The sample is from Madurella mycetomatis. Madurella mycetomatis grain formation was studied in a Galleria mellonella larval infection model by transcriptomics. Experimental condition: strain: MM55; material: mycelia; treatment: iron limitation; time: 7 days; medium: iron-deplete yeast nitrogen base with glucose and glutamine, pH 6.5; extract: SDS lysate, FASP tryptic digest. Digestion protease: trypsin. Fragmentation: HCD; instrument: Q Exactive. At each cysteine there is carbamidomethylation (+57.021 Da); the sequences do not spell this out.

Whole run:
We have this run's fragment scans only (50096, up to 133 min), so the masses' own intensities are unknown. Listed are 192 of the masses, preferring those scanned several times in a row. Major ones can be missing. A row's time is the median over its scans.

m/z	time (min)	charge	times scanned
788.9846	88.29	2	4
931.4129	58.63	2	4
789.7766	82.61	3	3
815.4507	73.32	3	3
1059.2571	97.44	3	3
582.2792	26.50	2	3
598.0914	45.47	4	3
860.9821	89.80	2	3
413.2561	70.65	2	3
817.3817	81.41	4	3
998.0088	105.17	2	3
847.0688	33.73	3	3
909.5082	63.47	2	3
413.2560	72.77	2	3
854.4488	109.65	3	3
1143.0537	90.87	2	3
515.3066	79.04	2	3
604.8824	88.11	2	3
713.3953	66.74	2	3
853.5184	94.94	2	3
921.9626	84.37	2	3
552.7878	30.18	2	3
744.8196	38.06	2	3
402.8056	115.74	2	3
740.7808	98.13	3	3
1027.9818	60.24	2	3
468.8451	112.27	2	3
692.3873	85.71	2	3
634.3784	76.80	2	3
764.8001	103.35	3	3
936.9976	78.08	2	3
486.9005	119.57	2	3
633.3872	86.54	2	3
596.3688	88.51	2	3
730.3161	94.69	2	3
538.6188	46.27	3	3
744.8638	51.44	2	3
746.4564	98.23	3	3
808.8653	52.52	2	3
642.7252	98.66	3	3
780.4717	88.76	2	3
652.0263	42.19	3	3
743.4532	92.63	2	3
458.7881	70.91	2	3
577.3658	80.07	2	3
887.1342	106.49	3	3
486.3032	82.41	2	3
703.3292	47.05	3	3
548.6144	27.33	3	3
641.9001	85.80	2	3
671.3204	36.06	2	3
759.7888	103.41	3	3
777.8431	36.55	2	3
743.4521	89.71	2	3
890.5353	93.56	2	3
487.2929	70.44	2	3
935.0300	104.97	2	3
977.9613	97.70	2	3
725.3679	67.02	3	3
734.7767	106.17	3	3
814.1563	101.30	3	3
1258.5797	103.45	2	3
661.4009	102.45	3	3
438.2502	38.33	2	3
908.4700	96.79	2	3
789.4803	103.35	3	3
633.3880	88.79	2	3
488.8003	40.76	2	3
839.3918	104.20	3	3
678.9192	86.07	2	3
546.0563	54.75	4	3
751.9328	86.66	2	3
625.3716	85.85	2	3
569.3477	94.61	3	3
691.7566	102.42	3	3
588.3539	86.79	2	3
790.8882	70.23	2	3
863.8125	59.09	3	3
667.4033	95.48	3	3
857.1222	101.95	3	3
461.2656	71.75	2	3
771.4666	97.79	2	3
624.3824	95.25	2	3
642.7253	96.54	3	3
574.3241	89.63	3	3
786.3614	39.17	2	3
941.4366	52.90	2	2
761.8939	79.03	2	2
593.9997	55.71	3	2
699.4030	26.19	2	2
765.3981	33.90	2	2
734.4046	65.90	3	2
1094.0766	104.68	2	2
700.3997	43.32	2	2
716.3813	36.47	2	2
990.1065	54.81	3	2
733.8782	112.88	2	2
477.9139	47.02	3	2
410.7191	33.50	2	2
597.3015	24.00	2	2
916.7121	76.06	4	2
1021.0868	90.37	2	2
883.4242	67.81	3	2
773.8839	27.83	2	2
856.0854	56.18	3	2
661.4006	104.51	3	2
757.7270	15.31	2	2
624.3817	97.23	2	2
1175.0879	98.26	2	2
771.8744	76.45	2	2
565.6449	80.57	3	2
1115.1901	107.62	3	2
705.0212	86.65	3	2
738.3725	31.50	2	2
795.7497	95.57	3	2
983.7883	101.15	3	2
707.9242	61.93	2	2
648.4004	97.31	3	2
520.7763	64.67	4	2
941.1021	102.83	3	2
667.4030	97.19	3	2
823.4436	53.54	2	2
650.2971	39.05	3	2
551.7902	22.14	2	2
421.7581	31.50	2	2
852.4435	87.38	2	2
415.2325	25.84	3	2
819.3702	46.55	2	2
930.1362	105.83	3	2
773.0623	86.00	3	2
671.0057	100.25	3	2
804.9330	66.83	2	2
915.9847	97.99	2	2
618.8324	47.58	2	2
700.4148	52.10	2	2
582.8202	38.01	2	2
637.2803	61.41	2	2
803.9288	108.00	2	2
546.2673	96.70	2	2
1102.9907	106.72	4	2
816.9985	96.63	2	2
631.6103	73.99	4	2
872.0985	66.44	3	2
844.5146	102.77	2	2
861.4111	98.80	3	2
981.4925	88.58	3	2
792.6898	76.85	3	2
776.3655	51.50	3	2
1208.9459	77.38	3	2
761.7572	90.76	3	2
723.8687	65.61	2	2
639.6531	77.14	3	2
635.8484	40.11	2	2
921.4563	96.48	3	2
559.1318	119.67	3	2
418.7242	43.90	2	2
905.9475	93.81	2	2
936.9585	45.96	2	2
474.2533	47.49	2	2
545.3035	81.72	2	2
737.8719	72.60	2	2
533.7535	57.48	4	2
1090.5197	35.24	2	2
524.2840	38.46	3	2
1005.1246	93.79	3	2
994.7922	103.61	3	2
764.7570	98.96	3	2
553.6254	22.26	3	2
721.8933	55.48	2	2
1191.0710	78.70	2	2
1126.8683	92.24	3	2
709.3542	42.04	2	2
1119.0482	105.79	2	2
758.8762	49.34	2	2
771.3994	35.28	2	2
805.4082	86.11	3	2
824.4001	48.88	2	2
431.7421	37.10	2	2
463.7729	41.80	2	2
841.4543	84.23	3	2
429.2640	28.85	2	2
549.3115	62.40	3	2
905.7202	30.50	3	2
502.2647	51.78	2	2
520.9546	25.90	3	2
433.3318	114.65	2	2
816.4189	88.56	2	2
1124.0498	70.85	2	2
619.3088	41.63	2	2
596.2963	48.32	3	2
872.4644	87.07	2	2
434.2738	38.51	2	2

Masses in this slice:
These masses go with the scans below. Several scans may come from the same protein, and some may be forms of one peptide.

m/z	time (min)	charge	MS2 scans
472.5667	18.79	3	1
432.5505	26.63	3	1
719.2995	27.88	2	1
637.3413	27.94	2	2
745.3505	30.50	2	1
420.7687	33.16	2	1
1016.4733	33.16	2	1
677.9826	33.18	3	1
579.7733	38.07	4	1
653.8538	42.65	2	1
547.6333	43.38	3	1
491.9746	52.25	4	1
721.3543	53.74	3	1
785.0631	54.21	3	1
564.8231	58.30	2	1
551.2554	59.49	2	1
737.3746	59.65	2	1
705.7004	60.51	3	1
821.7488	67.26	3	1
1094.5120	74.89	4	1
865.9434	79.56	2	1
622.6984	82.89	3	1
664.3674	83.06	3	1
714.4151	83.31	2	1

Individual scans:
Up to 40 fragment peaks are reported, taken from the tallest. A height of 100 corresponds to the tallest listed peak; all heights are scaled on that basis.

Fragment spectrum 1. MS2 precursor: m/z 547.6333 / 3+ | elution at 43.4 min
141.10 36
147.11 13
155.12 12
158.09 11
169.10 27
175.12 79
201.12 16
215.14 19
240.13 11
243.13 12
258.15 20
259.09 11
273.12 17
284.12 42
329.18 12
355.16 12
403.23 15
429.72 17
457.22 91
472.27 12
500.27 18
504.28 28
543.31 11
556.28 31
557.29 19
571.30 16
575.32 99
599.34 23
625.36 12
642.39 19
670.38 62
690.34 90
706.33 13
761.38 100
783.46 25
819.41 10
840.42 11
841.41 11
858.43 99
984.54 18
Rank 1: KEELVALPADATLDR [confident]
From: Protein SDS23 (MMYC01_207966, A0A175VV60)
Peak assignments:
141.10: internal-PA-CO
158.09: y1-NH3
169.10: internal-PA
175.12: y1
215.14: internal-TL
240.13: b2-H2O
243.13: internal-EL
258.15: b2
259.09: internal-EE
273.12: y2-NH3
284.12: internal-PAD
355.16: internal-PADA
403.23: y3
429.72: y8^2
472.27: a4
500.27: b4
504.28: y4
575.32: y5
599.34: b5
642.39: a6
670.38: b6
690.34: y6
761.38: y7
783.46: b7
840.42: y8-H2O
841.41: y8-NH3
858.43: y8

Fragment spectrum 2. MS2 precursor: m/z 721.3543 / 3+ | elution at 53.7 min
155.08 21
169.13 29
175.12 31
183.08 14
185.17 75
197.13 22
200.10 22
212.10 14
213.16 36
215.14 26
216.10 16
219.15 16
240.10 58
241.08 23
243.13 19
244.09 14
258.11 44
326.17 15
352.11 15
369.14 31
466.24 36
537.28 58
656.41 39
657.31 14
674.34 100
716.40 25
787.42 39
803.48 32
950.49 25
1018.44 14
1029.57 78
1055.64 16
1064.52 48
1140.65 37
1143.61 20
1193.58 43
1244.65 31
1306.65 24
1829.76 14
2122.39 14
Rank 1: LVEQEQELENYIHAGAYR [confident]
From: Transducin beta-like protein 3 (MMYC01_205131, A0A175W5K0)
Peak assignments:
175.12: y1
185.17: a2
200.10: internal-AGA
213.16: b2
215.14: internal-EL-CO
216.10: internal-EN-CO
240.10: internal-EQ-H2O
243.13: internal-EL
244.09: internal-EN
258.11: internal-EQ
466.24: y4
537.28: y5
657.31: y6-NH3
674.34: y6
787.42: y7
950.49: y8
1193.58: y10
1306.65: y11

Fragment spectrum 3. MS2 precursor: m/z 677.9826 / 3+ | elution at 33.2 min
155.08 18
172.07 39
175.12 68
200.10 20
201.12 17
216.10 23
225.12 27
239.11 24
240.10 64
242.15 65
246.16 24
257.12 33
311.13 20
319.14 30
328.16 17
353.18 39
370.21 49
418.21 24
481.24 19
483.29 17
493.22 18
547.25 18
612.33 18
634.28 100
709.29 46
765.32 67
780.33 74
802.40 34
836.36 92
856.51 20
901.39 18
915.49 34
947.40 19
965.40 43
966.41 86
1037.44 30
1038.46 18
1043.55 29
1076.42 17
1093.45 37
Rank 1: LQQLEQAQQEAMSENER [confident]
From: Fluconazole resistance protein 3 (MMYC01_200799, A0A175WGB4)
Peak assignments:
175.12: y1
200.10: internal-QA
225.12: b2-NH3
242.15: b2
257.12: internal-QQ
328.16: internal-QAQ
353.18: b3-NH3
370.21: b3
418.21: y3
483.29: b4
547.25: y4
612.33: b5
634.28: y5
765.32: y6
836.36: y7
947.40: y8-H2O
965.40: y8
1076.42: y9-NH3
1093.45: y9

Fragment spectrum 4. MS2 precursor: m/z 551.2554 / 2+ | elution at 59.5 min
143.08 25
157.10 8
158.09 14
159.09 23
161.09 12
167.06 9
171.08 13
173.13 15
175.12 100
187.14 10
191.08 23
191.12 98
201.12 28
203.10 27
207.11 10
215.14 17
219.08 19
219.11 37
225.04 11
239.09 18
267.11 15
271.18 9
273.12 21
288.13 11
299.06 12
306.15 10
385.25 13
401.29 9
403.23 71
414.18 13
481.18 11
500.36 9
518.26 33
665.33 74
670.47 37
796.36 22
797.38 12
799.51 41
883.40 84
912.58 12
Rank 1: AFSMFDIDR [confident]
From: Arginase (MMYC01_209557, A0A175VRU8)
Peak assignments:
158.09: y1-NH3
175.12: y1
191.08: internal-SM-CO
191.12: a2
219.08: internal-SM
219.11: b2
273.12: y2-NH3
288.13: b3-H2O
306.15: b3
403.23: y3
481.18: internal-SMFD
518.26: y4
665.33: y5
796.36: y6
883.40: y7

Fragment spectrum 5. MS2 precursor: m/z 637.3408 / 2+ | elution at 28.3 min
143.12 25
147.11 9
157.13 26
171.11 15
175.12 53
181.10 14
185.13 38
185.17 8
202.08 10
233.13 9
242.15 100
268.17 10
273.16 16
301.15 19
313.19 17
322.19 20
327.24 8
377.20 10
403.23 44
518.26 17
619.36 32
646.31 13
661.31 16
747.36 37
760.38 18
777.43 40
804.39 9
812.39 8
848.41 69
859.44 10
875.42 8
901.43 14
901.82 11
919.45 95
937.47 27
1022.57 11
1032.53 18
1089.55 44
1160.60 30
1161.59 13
Rank 1: no confident match

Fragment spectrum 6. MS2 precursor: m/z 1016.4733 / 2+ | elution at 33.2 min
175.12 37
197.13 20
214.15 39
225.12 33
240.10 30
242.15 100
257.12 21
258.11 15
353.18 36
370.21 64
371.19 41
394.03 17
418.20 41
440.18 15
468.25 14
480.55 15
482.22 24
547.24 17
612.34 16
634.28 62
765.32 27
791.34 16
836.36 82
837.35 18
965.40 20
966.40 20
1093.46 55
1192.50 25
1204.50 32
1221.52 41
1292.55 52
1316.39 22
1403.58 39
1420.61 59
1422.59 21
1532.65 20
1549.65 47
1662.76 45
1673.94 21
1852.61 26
Same neutral mass as scan 3, in a different charge state and at about the same time. Recurring here: scan 3's y1, y3, y4, y5, y6, y7, y8 and y9.
Rank 1: LQQLEQAQQEAMSENER [confident]
From: Fluconazole resistance protein 3 (MMYC01_200799, A0A175WGB4)
Peak assignments:
175.12: y1
214.15: a2
225.12: b2-NH3
240.10: internal-EQ-H2O
242.15: b2
257.12: internal-QQ
258.11: internal-EQ
353.18: b3-NH3
370.21: b3
371.19: internal-QLE
418.20: y3
547.24: y4
612.34: b5
634.28: y5
765.32: y6
836.36: y7
965.40: y8
1093.46: y9
1204.50: y10-NH3
1221.52: y10
1292.55: y11
1403.58: y12-NH3
1420.61: y12
1532.65: y13-NH3
1549.65: y13
1662.76: y14

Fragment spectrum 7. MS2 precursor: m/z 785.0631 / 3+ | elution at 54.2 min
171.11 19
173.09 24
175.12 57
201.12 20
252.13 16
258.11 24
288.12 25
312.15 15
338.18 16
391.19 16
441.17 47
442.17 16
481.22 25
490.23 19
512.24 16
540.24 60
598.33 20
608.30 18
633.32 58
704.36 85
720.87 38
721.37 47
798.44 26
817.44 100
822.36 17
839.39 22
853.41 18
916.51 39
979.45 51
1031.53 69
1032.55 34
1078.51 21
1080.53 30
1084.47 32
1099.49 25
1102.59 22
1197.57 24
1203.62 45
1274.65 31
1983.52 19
Rank 1: SESHVPSPTGVATADVLASEIER isolated at M+1 [confident]
From: Chromosome-associated kinesin KIF4B (MMYC01_200731, A0A175WIQ2)
Peak assignments:
171.11: internal-VA
173.09: internal-AT
175.12: y1
288.12: internal-TAD
441.17: b4
481.22: b10-H2O^2
490.23: b10^2
512.24: a5
540.24: b5
633.32: y5
704.36: y6
817.44: y7
916.51: y8
979.45: b10
1031.53: y9
1078.51: b11
1080.53: b22-H2O^2
1102.59: y10
1203.62: y11
1274.65: y12

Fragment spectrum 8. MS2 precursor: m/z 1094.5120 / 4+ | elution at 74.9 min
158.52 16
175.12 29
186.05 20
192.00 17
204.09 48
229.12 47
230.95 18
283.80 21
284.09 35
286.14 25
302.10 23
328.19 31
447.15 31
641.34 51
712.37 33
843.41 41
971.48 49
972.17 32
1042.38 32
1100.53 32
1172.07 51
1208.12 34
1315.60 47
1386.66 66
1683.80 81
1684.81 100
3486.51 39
Rank 1: EGDYICECVHETGSLVAVDLVEVNPSLATNEMQAHETVR isolated at M+3 [tentative]
From: Arginase (MMYC01_209557, A0A175VRU8), if the peptide is right
Peak assignments:
175.12: y1
229.12: internal-DL
284.09: b3-H2O
286.14: internal-AVD
302.10: b3
328.19: internal-VDL
447.15: b4-H2O
641.34: y5
712.37: y6
971.48: y8
1100.53: y9
1315.60: y11
1386.66: y12
1683.80: y15
1684.81: y15+i

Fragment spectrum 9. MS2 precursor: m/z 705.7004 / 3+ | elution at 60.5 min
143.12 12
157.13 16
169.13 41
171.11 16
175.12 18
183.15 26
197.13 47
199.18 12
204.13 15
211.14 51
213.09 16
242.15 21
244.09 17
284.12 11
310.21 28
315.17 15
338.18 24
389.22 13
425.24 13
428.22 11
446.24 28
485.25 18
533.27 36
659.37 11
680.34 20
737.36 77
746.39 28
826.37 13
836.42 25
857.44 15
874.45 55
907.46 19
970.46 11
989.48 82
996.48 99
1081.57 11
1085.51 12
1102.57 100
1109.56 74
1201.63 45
Rank 1: FLSHPEDLGIVAVGFSGGQGK [confident]
From: Arginase (MMYC01_209557, A0A175VRU8)
Peak assignments:
204.13: y2
315.17: y3-NH3
338.18: internal-LSH
389.22: y4
446.24: y5
485.25: b4
533.27: y6
680.34: y7
737.36: y8
826.37: b7
836.42: y9
907.46: y10
996.48: b9
1081.57: a10
1109.56: b10

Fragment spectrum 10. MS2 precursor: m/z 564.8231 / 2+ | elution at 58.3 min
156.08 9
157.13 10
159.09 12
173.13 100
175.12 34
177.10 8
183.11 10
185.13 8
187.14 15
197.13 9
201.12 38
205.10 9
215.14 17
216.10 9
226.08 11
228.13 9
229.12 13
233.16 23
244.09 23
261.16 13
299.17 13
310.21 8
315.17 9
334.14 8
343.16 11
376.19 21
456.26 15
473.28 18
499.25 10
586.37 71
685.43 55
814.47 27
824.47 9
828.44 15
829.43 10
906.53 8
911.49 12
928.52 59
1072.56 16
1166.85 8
Rank 1: SLNEVLNALR [confident]
From: Transducin beta-like protein 3 (MMYC01_205131, A0A175W5K0)
Peak assignments:
157.13: internal-AL-CO
173.13: a2
175.12: y1
183.11: b2-H2O
185.13: internal-AL
201.12: b2
216.10: internal-NE-CO
226.08: internal-NE-H2O
228.13: internal-LN
229.12: internal-EV
244.09: internal-NE
299.17: internal-LNA
315.17: b3
343.16: internal-NEV
456.26: y4-NH3
473.28: y4
586.37: y5
685.43: y6
814.47: y7
911.49: y8-NH3
928.52: y8

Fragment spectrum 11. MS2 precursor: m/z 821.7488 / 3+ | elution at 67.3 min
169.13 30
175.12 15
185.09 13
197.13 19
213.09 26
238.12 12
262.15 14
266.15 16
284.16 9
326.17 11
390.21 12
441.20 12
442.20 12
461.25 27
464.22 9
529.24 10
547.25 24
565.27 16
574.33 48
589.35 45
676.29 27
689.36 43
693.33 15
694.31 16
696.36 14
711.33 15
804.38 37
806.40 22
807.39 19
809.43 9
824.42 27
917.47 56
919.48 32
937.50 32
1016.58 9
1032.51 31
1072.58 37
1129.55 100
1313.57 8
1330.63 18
Rank 1: QPGPTTEILPVSNPDLDDLAQSR [confident]
From: Fluconazole resistance protein 3 (MMYC01_200799, A0A175WGB4)
Peak assignments:
169.13: internal-PV-CO
175.12: y1
185.09: internal-PD-CO
197.13: internal-PV
213.09: internal-PD
262.15: y2
266.15: internal-PVS-H2O
284.16: internal-PVS
326.17: internal-PDL
390.21: y3
441.20: internal-PDLD
461.25: y4
464.22: b5-NH3
574.33: y5
689.36: y6
693.33: b7-H2O
694.31: b7-NH3
711.33: b7
804.38: y7
806.40: b8-H2O
807.39: b8-NH3
824.42: b8
917.47: y8
919.48: b9-H2O
937.50: b9
1032.51: y9
1129.55: y10
1330.63: y12

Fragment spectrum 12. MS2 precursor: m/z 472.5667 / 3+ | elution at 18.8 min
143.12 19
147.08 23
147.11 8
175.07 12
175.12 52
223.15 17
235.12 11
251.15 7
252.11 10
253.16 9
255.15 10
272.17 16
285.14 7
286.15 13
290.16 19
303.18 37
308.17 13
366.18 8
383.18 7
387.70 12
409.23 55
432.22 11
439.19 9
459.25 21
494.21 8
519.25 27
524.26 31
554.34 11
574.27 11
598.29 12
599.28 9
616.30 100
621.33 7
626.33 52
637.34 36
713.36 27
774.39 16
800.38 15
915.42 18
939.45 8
Rank 1: SSGLRPSDPSEQR [confident]
From: Protein SDS23 (MMYC01_207966, A0A175VV60)
Peak assignments:
147.08: a2
175.07: b2
175.12: y1
286.15: y2-NH3
303.18: y2
432.22: y3
519.25: y4
598.29: y5-H2O
599.28: y5-NH3
616.30: y5
800.38: b8
915.42: y8

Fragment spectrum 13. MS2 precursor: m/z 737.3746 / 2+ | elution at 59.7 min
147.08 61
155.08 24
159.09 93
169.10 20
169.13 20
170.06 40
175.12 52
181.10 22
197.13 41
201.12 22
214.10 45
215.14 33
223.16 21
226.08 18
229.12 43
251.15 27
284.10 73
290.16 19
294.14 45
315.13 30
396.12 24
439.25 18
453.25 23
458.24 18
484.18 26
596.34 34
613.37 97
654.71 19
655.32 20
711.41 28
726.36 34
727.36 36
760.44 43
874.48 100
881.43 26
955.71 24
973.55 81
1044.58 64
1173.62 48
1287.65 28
Rank 1: WNEAVNFPVIER [confident]
From: Protein SDS23 (MMYC01_207966, A0A175VV60)
Peak assignments:
159.09: immonium W
169.13: internal-PV-CO
175.12: y1
197.13: internal-PV
284.10: b2-NH3
315.13: internal-NEA
439.25: internal-PVIE
458.24: internal-VNFP
484.18: b4-NH3
596.34: y5-NH3
613.37: y5
760.44: y6
874.48: y7
973.55: y8
1044.58: y9
1173.62: y10
1287.65: y11

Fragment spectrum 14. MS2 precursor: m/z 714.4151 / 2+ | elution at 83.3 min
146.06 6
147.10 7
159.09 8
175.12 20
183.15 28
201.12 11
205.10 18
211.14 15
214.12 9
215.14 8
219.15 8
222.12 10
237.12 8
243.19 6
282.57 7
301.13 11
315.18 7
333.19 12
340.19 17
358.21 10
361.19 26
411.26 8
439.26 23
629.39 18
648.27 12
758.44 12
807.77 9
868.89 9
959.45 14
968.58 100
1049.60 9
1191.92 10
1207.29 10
Rank 1: GVFGVPLEVIIER [fairly confident]
From: Rho-type GTPase-activating protein 1 (MMYC01_200518, A0A175WHM3)
Peak assignments:
175.12: y1
333.19: a4
340.19: internal-PLE
361.19: b4
439.26: internal-VPLE
629.39: y5
758.44: y6
968.58: y8

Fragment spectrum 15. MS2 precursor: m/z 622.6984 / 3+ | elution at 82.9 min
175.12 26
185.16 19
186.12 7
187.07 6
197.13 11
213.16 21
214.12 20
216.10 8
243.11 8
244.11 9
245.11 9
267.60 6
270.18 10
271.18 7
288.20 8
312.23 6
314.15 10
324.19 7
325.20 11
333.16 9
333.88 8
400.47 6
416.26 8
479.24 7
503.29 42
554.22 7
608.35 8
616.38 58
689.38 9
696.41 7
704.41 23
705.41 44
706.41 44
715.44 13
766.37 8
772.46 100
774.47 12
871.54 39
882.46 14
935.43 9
Rank 1: VLVANQAGEIVGVLSQLR [confident]
From: Protein SDS23 (MMYC01_207966, A0A175VV60)
Peak assignments:
175.12: y1
185.16: a2
187.07: internal-GE
213.16: b2
216.10: internal-SQ
243.11: internal-NQ
270.18: internal-IVG
271.18: y2-NH3
288.20: y2
312.23: b3
314.15: internal-ANQ
416.26: y3
503.29: y4
616.38: y5
696.41: b7
715.44: y6
772.46: y7
871.54: y8
882.46: b9

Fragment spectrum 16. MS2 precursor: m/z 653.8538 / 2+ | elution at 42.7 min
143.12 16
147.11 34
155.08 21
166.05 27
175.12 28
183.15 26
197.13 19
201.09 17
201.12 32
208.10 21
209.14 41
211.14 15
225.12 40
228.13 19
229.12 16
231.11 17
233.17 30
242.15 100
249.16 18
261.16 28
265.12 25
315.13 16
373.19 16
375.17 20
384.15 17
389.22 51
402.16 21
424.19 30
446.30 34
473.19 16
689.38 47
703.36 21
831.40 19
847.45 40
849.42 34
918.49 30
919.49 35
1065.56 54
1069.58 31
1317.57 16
Rank 1: IQFASAGADSLVK [confident]
From: Transducin beta-like protein 3 (MMYC01_205131, A0A175W5K0)
Peak assignments:
147.11: y1
225.12: b2-NH3
242.15: b2
315.13: internal-AGAD
389.22: b3
446.30: y4
689.38: y7
847.45: y9
918.49: y10
919.49: y10+i
1065.56: y11

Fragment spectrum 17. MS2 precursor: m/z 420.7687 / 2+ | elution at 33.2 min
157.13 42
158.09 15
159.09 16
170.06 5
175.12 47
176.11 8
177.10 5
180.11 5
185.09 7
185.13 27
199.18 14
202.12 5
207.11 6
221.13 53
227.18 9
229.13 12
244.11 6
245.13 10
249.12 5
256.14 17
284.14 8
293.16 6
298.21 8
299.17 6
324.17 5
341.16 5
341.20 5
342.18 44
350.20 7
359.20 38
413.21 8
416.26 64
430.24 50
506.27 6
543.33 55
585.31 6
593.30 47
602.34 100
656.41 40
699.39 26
Rank 1: no peptide assigned

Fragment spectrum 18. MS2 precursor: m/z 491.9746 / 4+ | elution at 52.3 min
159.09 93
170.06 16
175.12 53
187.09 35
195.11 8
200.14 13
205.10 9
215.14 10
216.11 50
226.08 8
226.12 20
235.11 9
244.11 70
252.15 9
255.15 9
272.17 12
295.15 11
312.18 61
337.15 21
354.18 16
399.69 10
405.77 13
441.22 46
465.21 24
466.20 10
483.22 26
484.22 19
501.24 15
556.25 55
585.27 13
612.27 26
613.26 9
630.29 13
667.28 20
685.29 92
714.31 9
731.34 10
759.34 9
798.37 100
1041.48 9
Rank 1: ENKEEFFGWLEDEHR [confident]
From: Arginase (MMYC01_209557, A0A175VRU8)
Peak assignments:
159.09: immonium W
175.12: y1
205.10: internal-FG
216.11: internal-GW-CO
226.08: b2-H2O
244.11: internal-GW
295.15: y2-NH3
312.18: y2
354.18: b3-H2O
399.69: y6^2
441.22: y3
483.22: b4-H2O
484.22: y7-NH3^2
556.25: y4
612.27: b5-H2O
667.28: y5-H2O
685.29: y5
759.34: b6-H2O
798.37: y6
1041.48: y8

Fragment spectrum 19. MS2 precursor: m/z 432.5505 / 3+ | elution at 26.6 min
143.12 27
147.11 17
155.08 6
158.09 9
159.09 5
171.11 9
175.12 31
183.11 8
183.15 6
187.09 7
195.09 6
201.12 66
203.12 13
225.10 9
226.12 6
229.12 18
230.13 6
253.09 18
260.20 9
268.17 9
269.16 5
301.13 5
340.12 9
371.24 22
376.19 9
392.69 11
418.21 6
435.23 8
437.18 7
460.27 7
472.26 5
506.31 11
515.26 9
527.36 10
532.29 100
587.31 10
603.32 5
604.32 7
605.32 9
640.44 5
Rank 1: DLVPSHDPPYR [fairly confident]
From: Arginase (MMYC01_209557, A0A175VRU8)
Peak assignments:
158.09: y1-NH3
175.12: y1
201.12: a2
225.10: internal-SH
229.12: b2
253.09: internal-HD
340.12: internal-SHD
392.69: y6^2
418.21: y3-NH3
435.23: y3
437.18: internal-PSHD
515.26: y4-NH3
532.29: y4

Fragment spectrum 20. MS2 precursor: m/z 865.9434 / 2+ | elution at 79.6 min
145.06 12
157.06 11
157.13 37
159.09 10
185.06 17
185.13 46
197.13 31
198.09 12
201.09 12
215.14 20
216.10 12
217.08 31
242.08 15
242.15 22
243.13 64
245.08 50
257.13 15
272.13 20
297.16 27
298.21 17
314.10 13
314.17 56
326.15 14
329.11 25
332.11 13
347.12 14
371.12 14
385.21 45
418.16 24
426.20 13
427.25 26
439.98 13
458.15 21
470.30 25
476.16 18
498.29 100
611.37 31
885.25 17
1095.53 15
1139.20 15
Rank 1: AIIEAIQQSVASGSDEL [leaning]
From: Fluconazole resistance protein 3 (MMYC01_200799, A0A175WGB4), if the peptide is right
Peak assignments:
157.13: a2
185.13: b2
198.09: internal-ASG-H2O
216.10: internal-ASG
243.13: y2-H2O
298.21: b3
314.10: internal-SDE-H2O
314.17: internal-IEA
332.11: internal-SDE
347.12: internal-SGSD
427.25: b4
470.30: a5
498.29: b5
611.37: b6

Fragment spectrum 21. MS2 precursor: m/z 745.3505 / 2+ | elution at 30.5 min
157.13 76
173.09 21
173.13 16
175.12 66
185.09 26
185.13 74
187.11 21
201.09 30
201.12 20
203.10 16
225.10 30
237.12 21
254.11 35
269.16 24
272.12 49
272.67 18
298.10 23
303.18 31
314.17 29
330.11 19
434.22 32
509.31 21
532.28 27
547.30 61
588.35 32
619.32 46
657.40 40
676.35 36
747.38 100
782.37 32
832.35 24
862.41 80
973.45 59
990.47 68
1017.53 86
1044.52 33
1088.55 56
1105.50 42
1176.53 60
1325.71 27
Rank 1: LAEADQDAELMQR [confident]
From: Chromosome-associated kinesin KIF4B (MMYC01_200731, A0A175WIQ2)
Peak assignments:
157.13: a2
173.09: internal-AE-CO
175.12: y1
185.13: b2
201.09: internal-AE
254.11: internal-AEA-H2O
272.12: internal-AEA
303.18: y2
314.17: b3
434.22: y3
547.30: y4
676.35: y5
747.38: y6
862.41: y7
973.45: y8-NH3
990.47: y8
1105.50: y9
1176.53: y10

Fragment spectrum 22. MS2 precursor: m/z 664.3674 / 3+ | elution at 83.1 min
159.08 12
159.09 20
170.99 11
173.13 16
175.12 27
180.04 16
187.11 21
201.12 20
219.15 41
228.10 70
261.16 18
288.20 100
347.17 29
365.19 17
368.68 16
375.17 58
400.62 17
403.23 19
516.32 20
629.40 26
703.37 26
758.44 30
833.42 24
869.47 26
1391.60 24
Rank 1: FVADKLETVTQELLDLR isolated at M+1 [fairly confident]
From: Chromosome-associated kinesin KIF4B (MMYC01_200731, A0A175WIQ2)
Peak assignments:
173.13: internal-TV-CO
175.12: y1
201.12: internal-TV
219.15: a2
288.20: y2
403.23: y3
516.32: y4
629.40: y5
758.44: y6
869.47: y7-NH3

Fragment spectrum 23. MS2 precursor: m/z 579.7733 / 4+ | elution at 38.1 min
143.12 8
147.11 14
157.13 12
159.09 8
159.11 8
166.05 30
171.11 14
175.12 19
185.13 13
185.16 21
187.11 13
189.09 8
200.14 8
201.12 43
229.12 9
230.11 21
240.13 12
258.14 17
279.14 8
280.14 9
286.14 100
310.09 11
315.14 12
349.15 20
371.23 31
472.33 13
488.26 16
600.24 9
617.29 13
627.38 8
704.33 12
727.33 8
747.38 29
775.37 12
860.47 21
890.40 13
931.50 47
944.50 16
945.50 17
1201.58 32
Rank 1: unassigned

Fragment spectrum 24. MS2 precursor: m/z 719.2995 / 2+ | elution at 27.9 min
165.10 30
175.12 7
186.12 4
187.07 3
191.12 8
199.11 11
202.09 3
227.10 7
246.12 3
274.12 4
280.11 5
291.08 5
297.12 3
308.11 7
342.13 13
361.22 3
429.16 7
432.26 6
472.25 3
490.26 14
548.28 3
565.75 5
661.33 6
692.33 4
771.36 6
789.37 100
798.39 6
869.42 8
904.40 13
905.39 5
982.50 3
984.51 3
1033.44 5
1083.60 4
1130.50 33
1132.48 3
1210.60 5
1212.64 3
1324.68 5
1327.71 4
Rank 1: FCPEDPSDEVSR [confident]
From: Translation initiation factor eIF2B subunit beta (MMYC01_201130, A0A175WE41)
Peak assignments:
175.12: y1
199.11: internal-PE-CO
227.10: internal-PE
280.11: a2
308.11: b2
342.13: internal-PED
361.22: y3
429.16: internal-EDPS
472.25: y4-H2O
490.26: y4
565.75: y10^2
692.33: y6
771.36: y7-H2O
789.37: y7
904.40: y8
1033.44: y9
1130.50: y10
Apparently also in the isolation window: ISQQGEGKIEVIAHNDLSGR, charge 3, m/z 717.71; its peaks: y4 432.26, y6 661.33, y7 798.39, y8 869.42, y9 982.50

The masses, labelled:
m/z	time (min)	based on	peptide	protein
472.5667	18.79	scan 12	SSGLRPSDPSEQR	Protein SDS23 (A0A175VV60)
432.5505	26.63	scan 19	DLVPSHDPPYR	Arginase (A0A175VRU8)
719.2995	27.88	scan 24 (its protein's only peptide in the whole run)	FCPEDPSDEVSR	Translation initiation factor eIF2B subunit beta (A0A175WE41) (rests on one peptide)
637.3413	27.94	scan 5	unassigned	-
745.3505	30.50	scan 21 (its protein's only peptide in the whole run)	LAEADQDAELMQR	Chromosome-associated kinesin KIF4B (A0A175WIQ2) (rests on one peptide)
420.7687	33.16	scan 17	unassigned	-
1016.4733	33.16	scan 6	LQQLEQAQQEAMSENER	Fluconazole resistance protein 3 (A0A175WGB4)
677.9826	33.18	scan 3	LQQLEQAQQEAMSENER	Fluconazole resistance protein 3 (A0A175WGB4)
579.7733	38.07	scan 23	unassigned	-
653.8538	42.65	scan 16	IQFASAGADSLVK	Transducin beta-like protein 3 (A0A175W5K0)
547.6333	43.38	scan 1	KEELVALPADATLDR	Protein SDS23 (A0A175VV60)
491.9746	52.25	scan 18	ENKEEFFGWLEDEHR	Arginase (A0A175VRU8)
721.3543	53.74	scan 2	LVEQEQELENYIHAGAYR	Transducin beta-like protein 3 (A0A175W5K0)
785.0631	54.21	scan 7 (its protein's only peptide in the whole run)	SESHVPSPTGVATADVLASEIER isolated at M+1	Chromosome-associated kinesin KIF4B (A0A175WIQ2) (rests on one peptide)
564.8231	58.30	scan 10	SLNEVLNALR	Transducin beta-like protein 3 (A0A175W5K0)
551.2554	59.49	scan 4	AFSMFDIDR	Arginase (A0A175VRU8)
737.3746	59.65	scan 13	WNEAVNFPVIER	Protein SDS23 (A0A175VV60)
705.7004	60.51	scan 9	FLSHPEDLGIVAVGFSGGQGK	Arginase (A0A175VRU8)
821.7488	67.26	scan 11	QPGPTTEILPVSNPDLDDLAQSR	Fluconazole resistance protein 3 (A0A175WGB4)
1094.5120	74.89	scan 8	EGDYICECVHETGSLVAVDLVEVNPSLATNEMQAHETVR isolated at M+3 (uncertain)	Arginase (A0A175VRU8), if the peptide is right
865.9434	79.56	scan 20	AIIEAIQQSVASGSDEL (uncertain)	Fluconazole resistance protein 3 (A0A175WGB4), if the peptide is right
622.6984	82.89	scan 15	VLVANQAGEIVGVLSQLR	Protein SDS23 (A0A175VV60)
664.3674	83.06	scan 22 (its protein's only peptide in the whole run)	FVADKLETVTQELLDLR isolated at M+1	Chromosome-associated kinesin KIF4B (A0A175WIQ2) (rests on one peptide)
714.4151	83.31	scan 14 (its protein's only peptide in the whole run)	GVFGVPLEVIIER	Rho-type GTPase-activating protein 1 (A0A175WHM3) (rests on one peptide)

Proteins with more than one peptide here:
- Scans 1, 12, 13 and 15: 4 peptides of Protein SDS23 (MMYC01_207966, A0A175VV60). These scans cover residues 191-205, 217-234, 240-251 and 456-468 of its 494 residues.
- Scans 2, 10 and 16: 3 peptides of Transducin beta-like protein 3 (MMYC01_205131, A0A175W5K0). These scans cover residues 659-671, 733-750 and 850-859 of its 906 residues.
- Scans 3, 6 and 11: 2 peptides of Fluconazole resistance protein 3 (MMYC01_200799, A0A175WGB4). These scans cover residues 102-124 and 168-184 of its 321 residues. Scan 20 may belong here too.
- Scans 4, 9, 18 and 19: 4 peptides of Arginase (MMYC01_209557, A0A175VRU8). These scans cover residues 50-70, 108-118, 212-226 and 255-263 of its 365 residues. Scan 8 may belong here too.
- Scans 7, 21 and 22: 3 peptides of Chromosome-associated kinesin KIF4B (MMYC01_200731, A0A175WIQ2). These scans cover residues 675-687, 821-837 and 942-964 of its 1755 residues.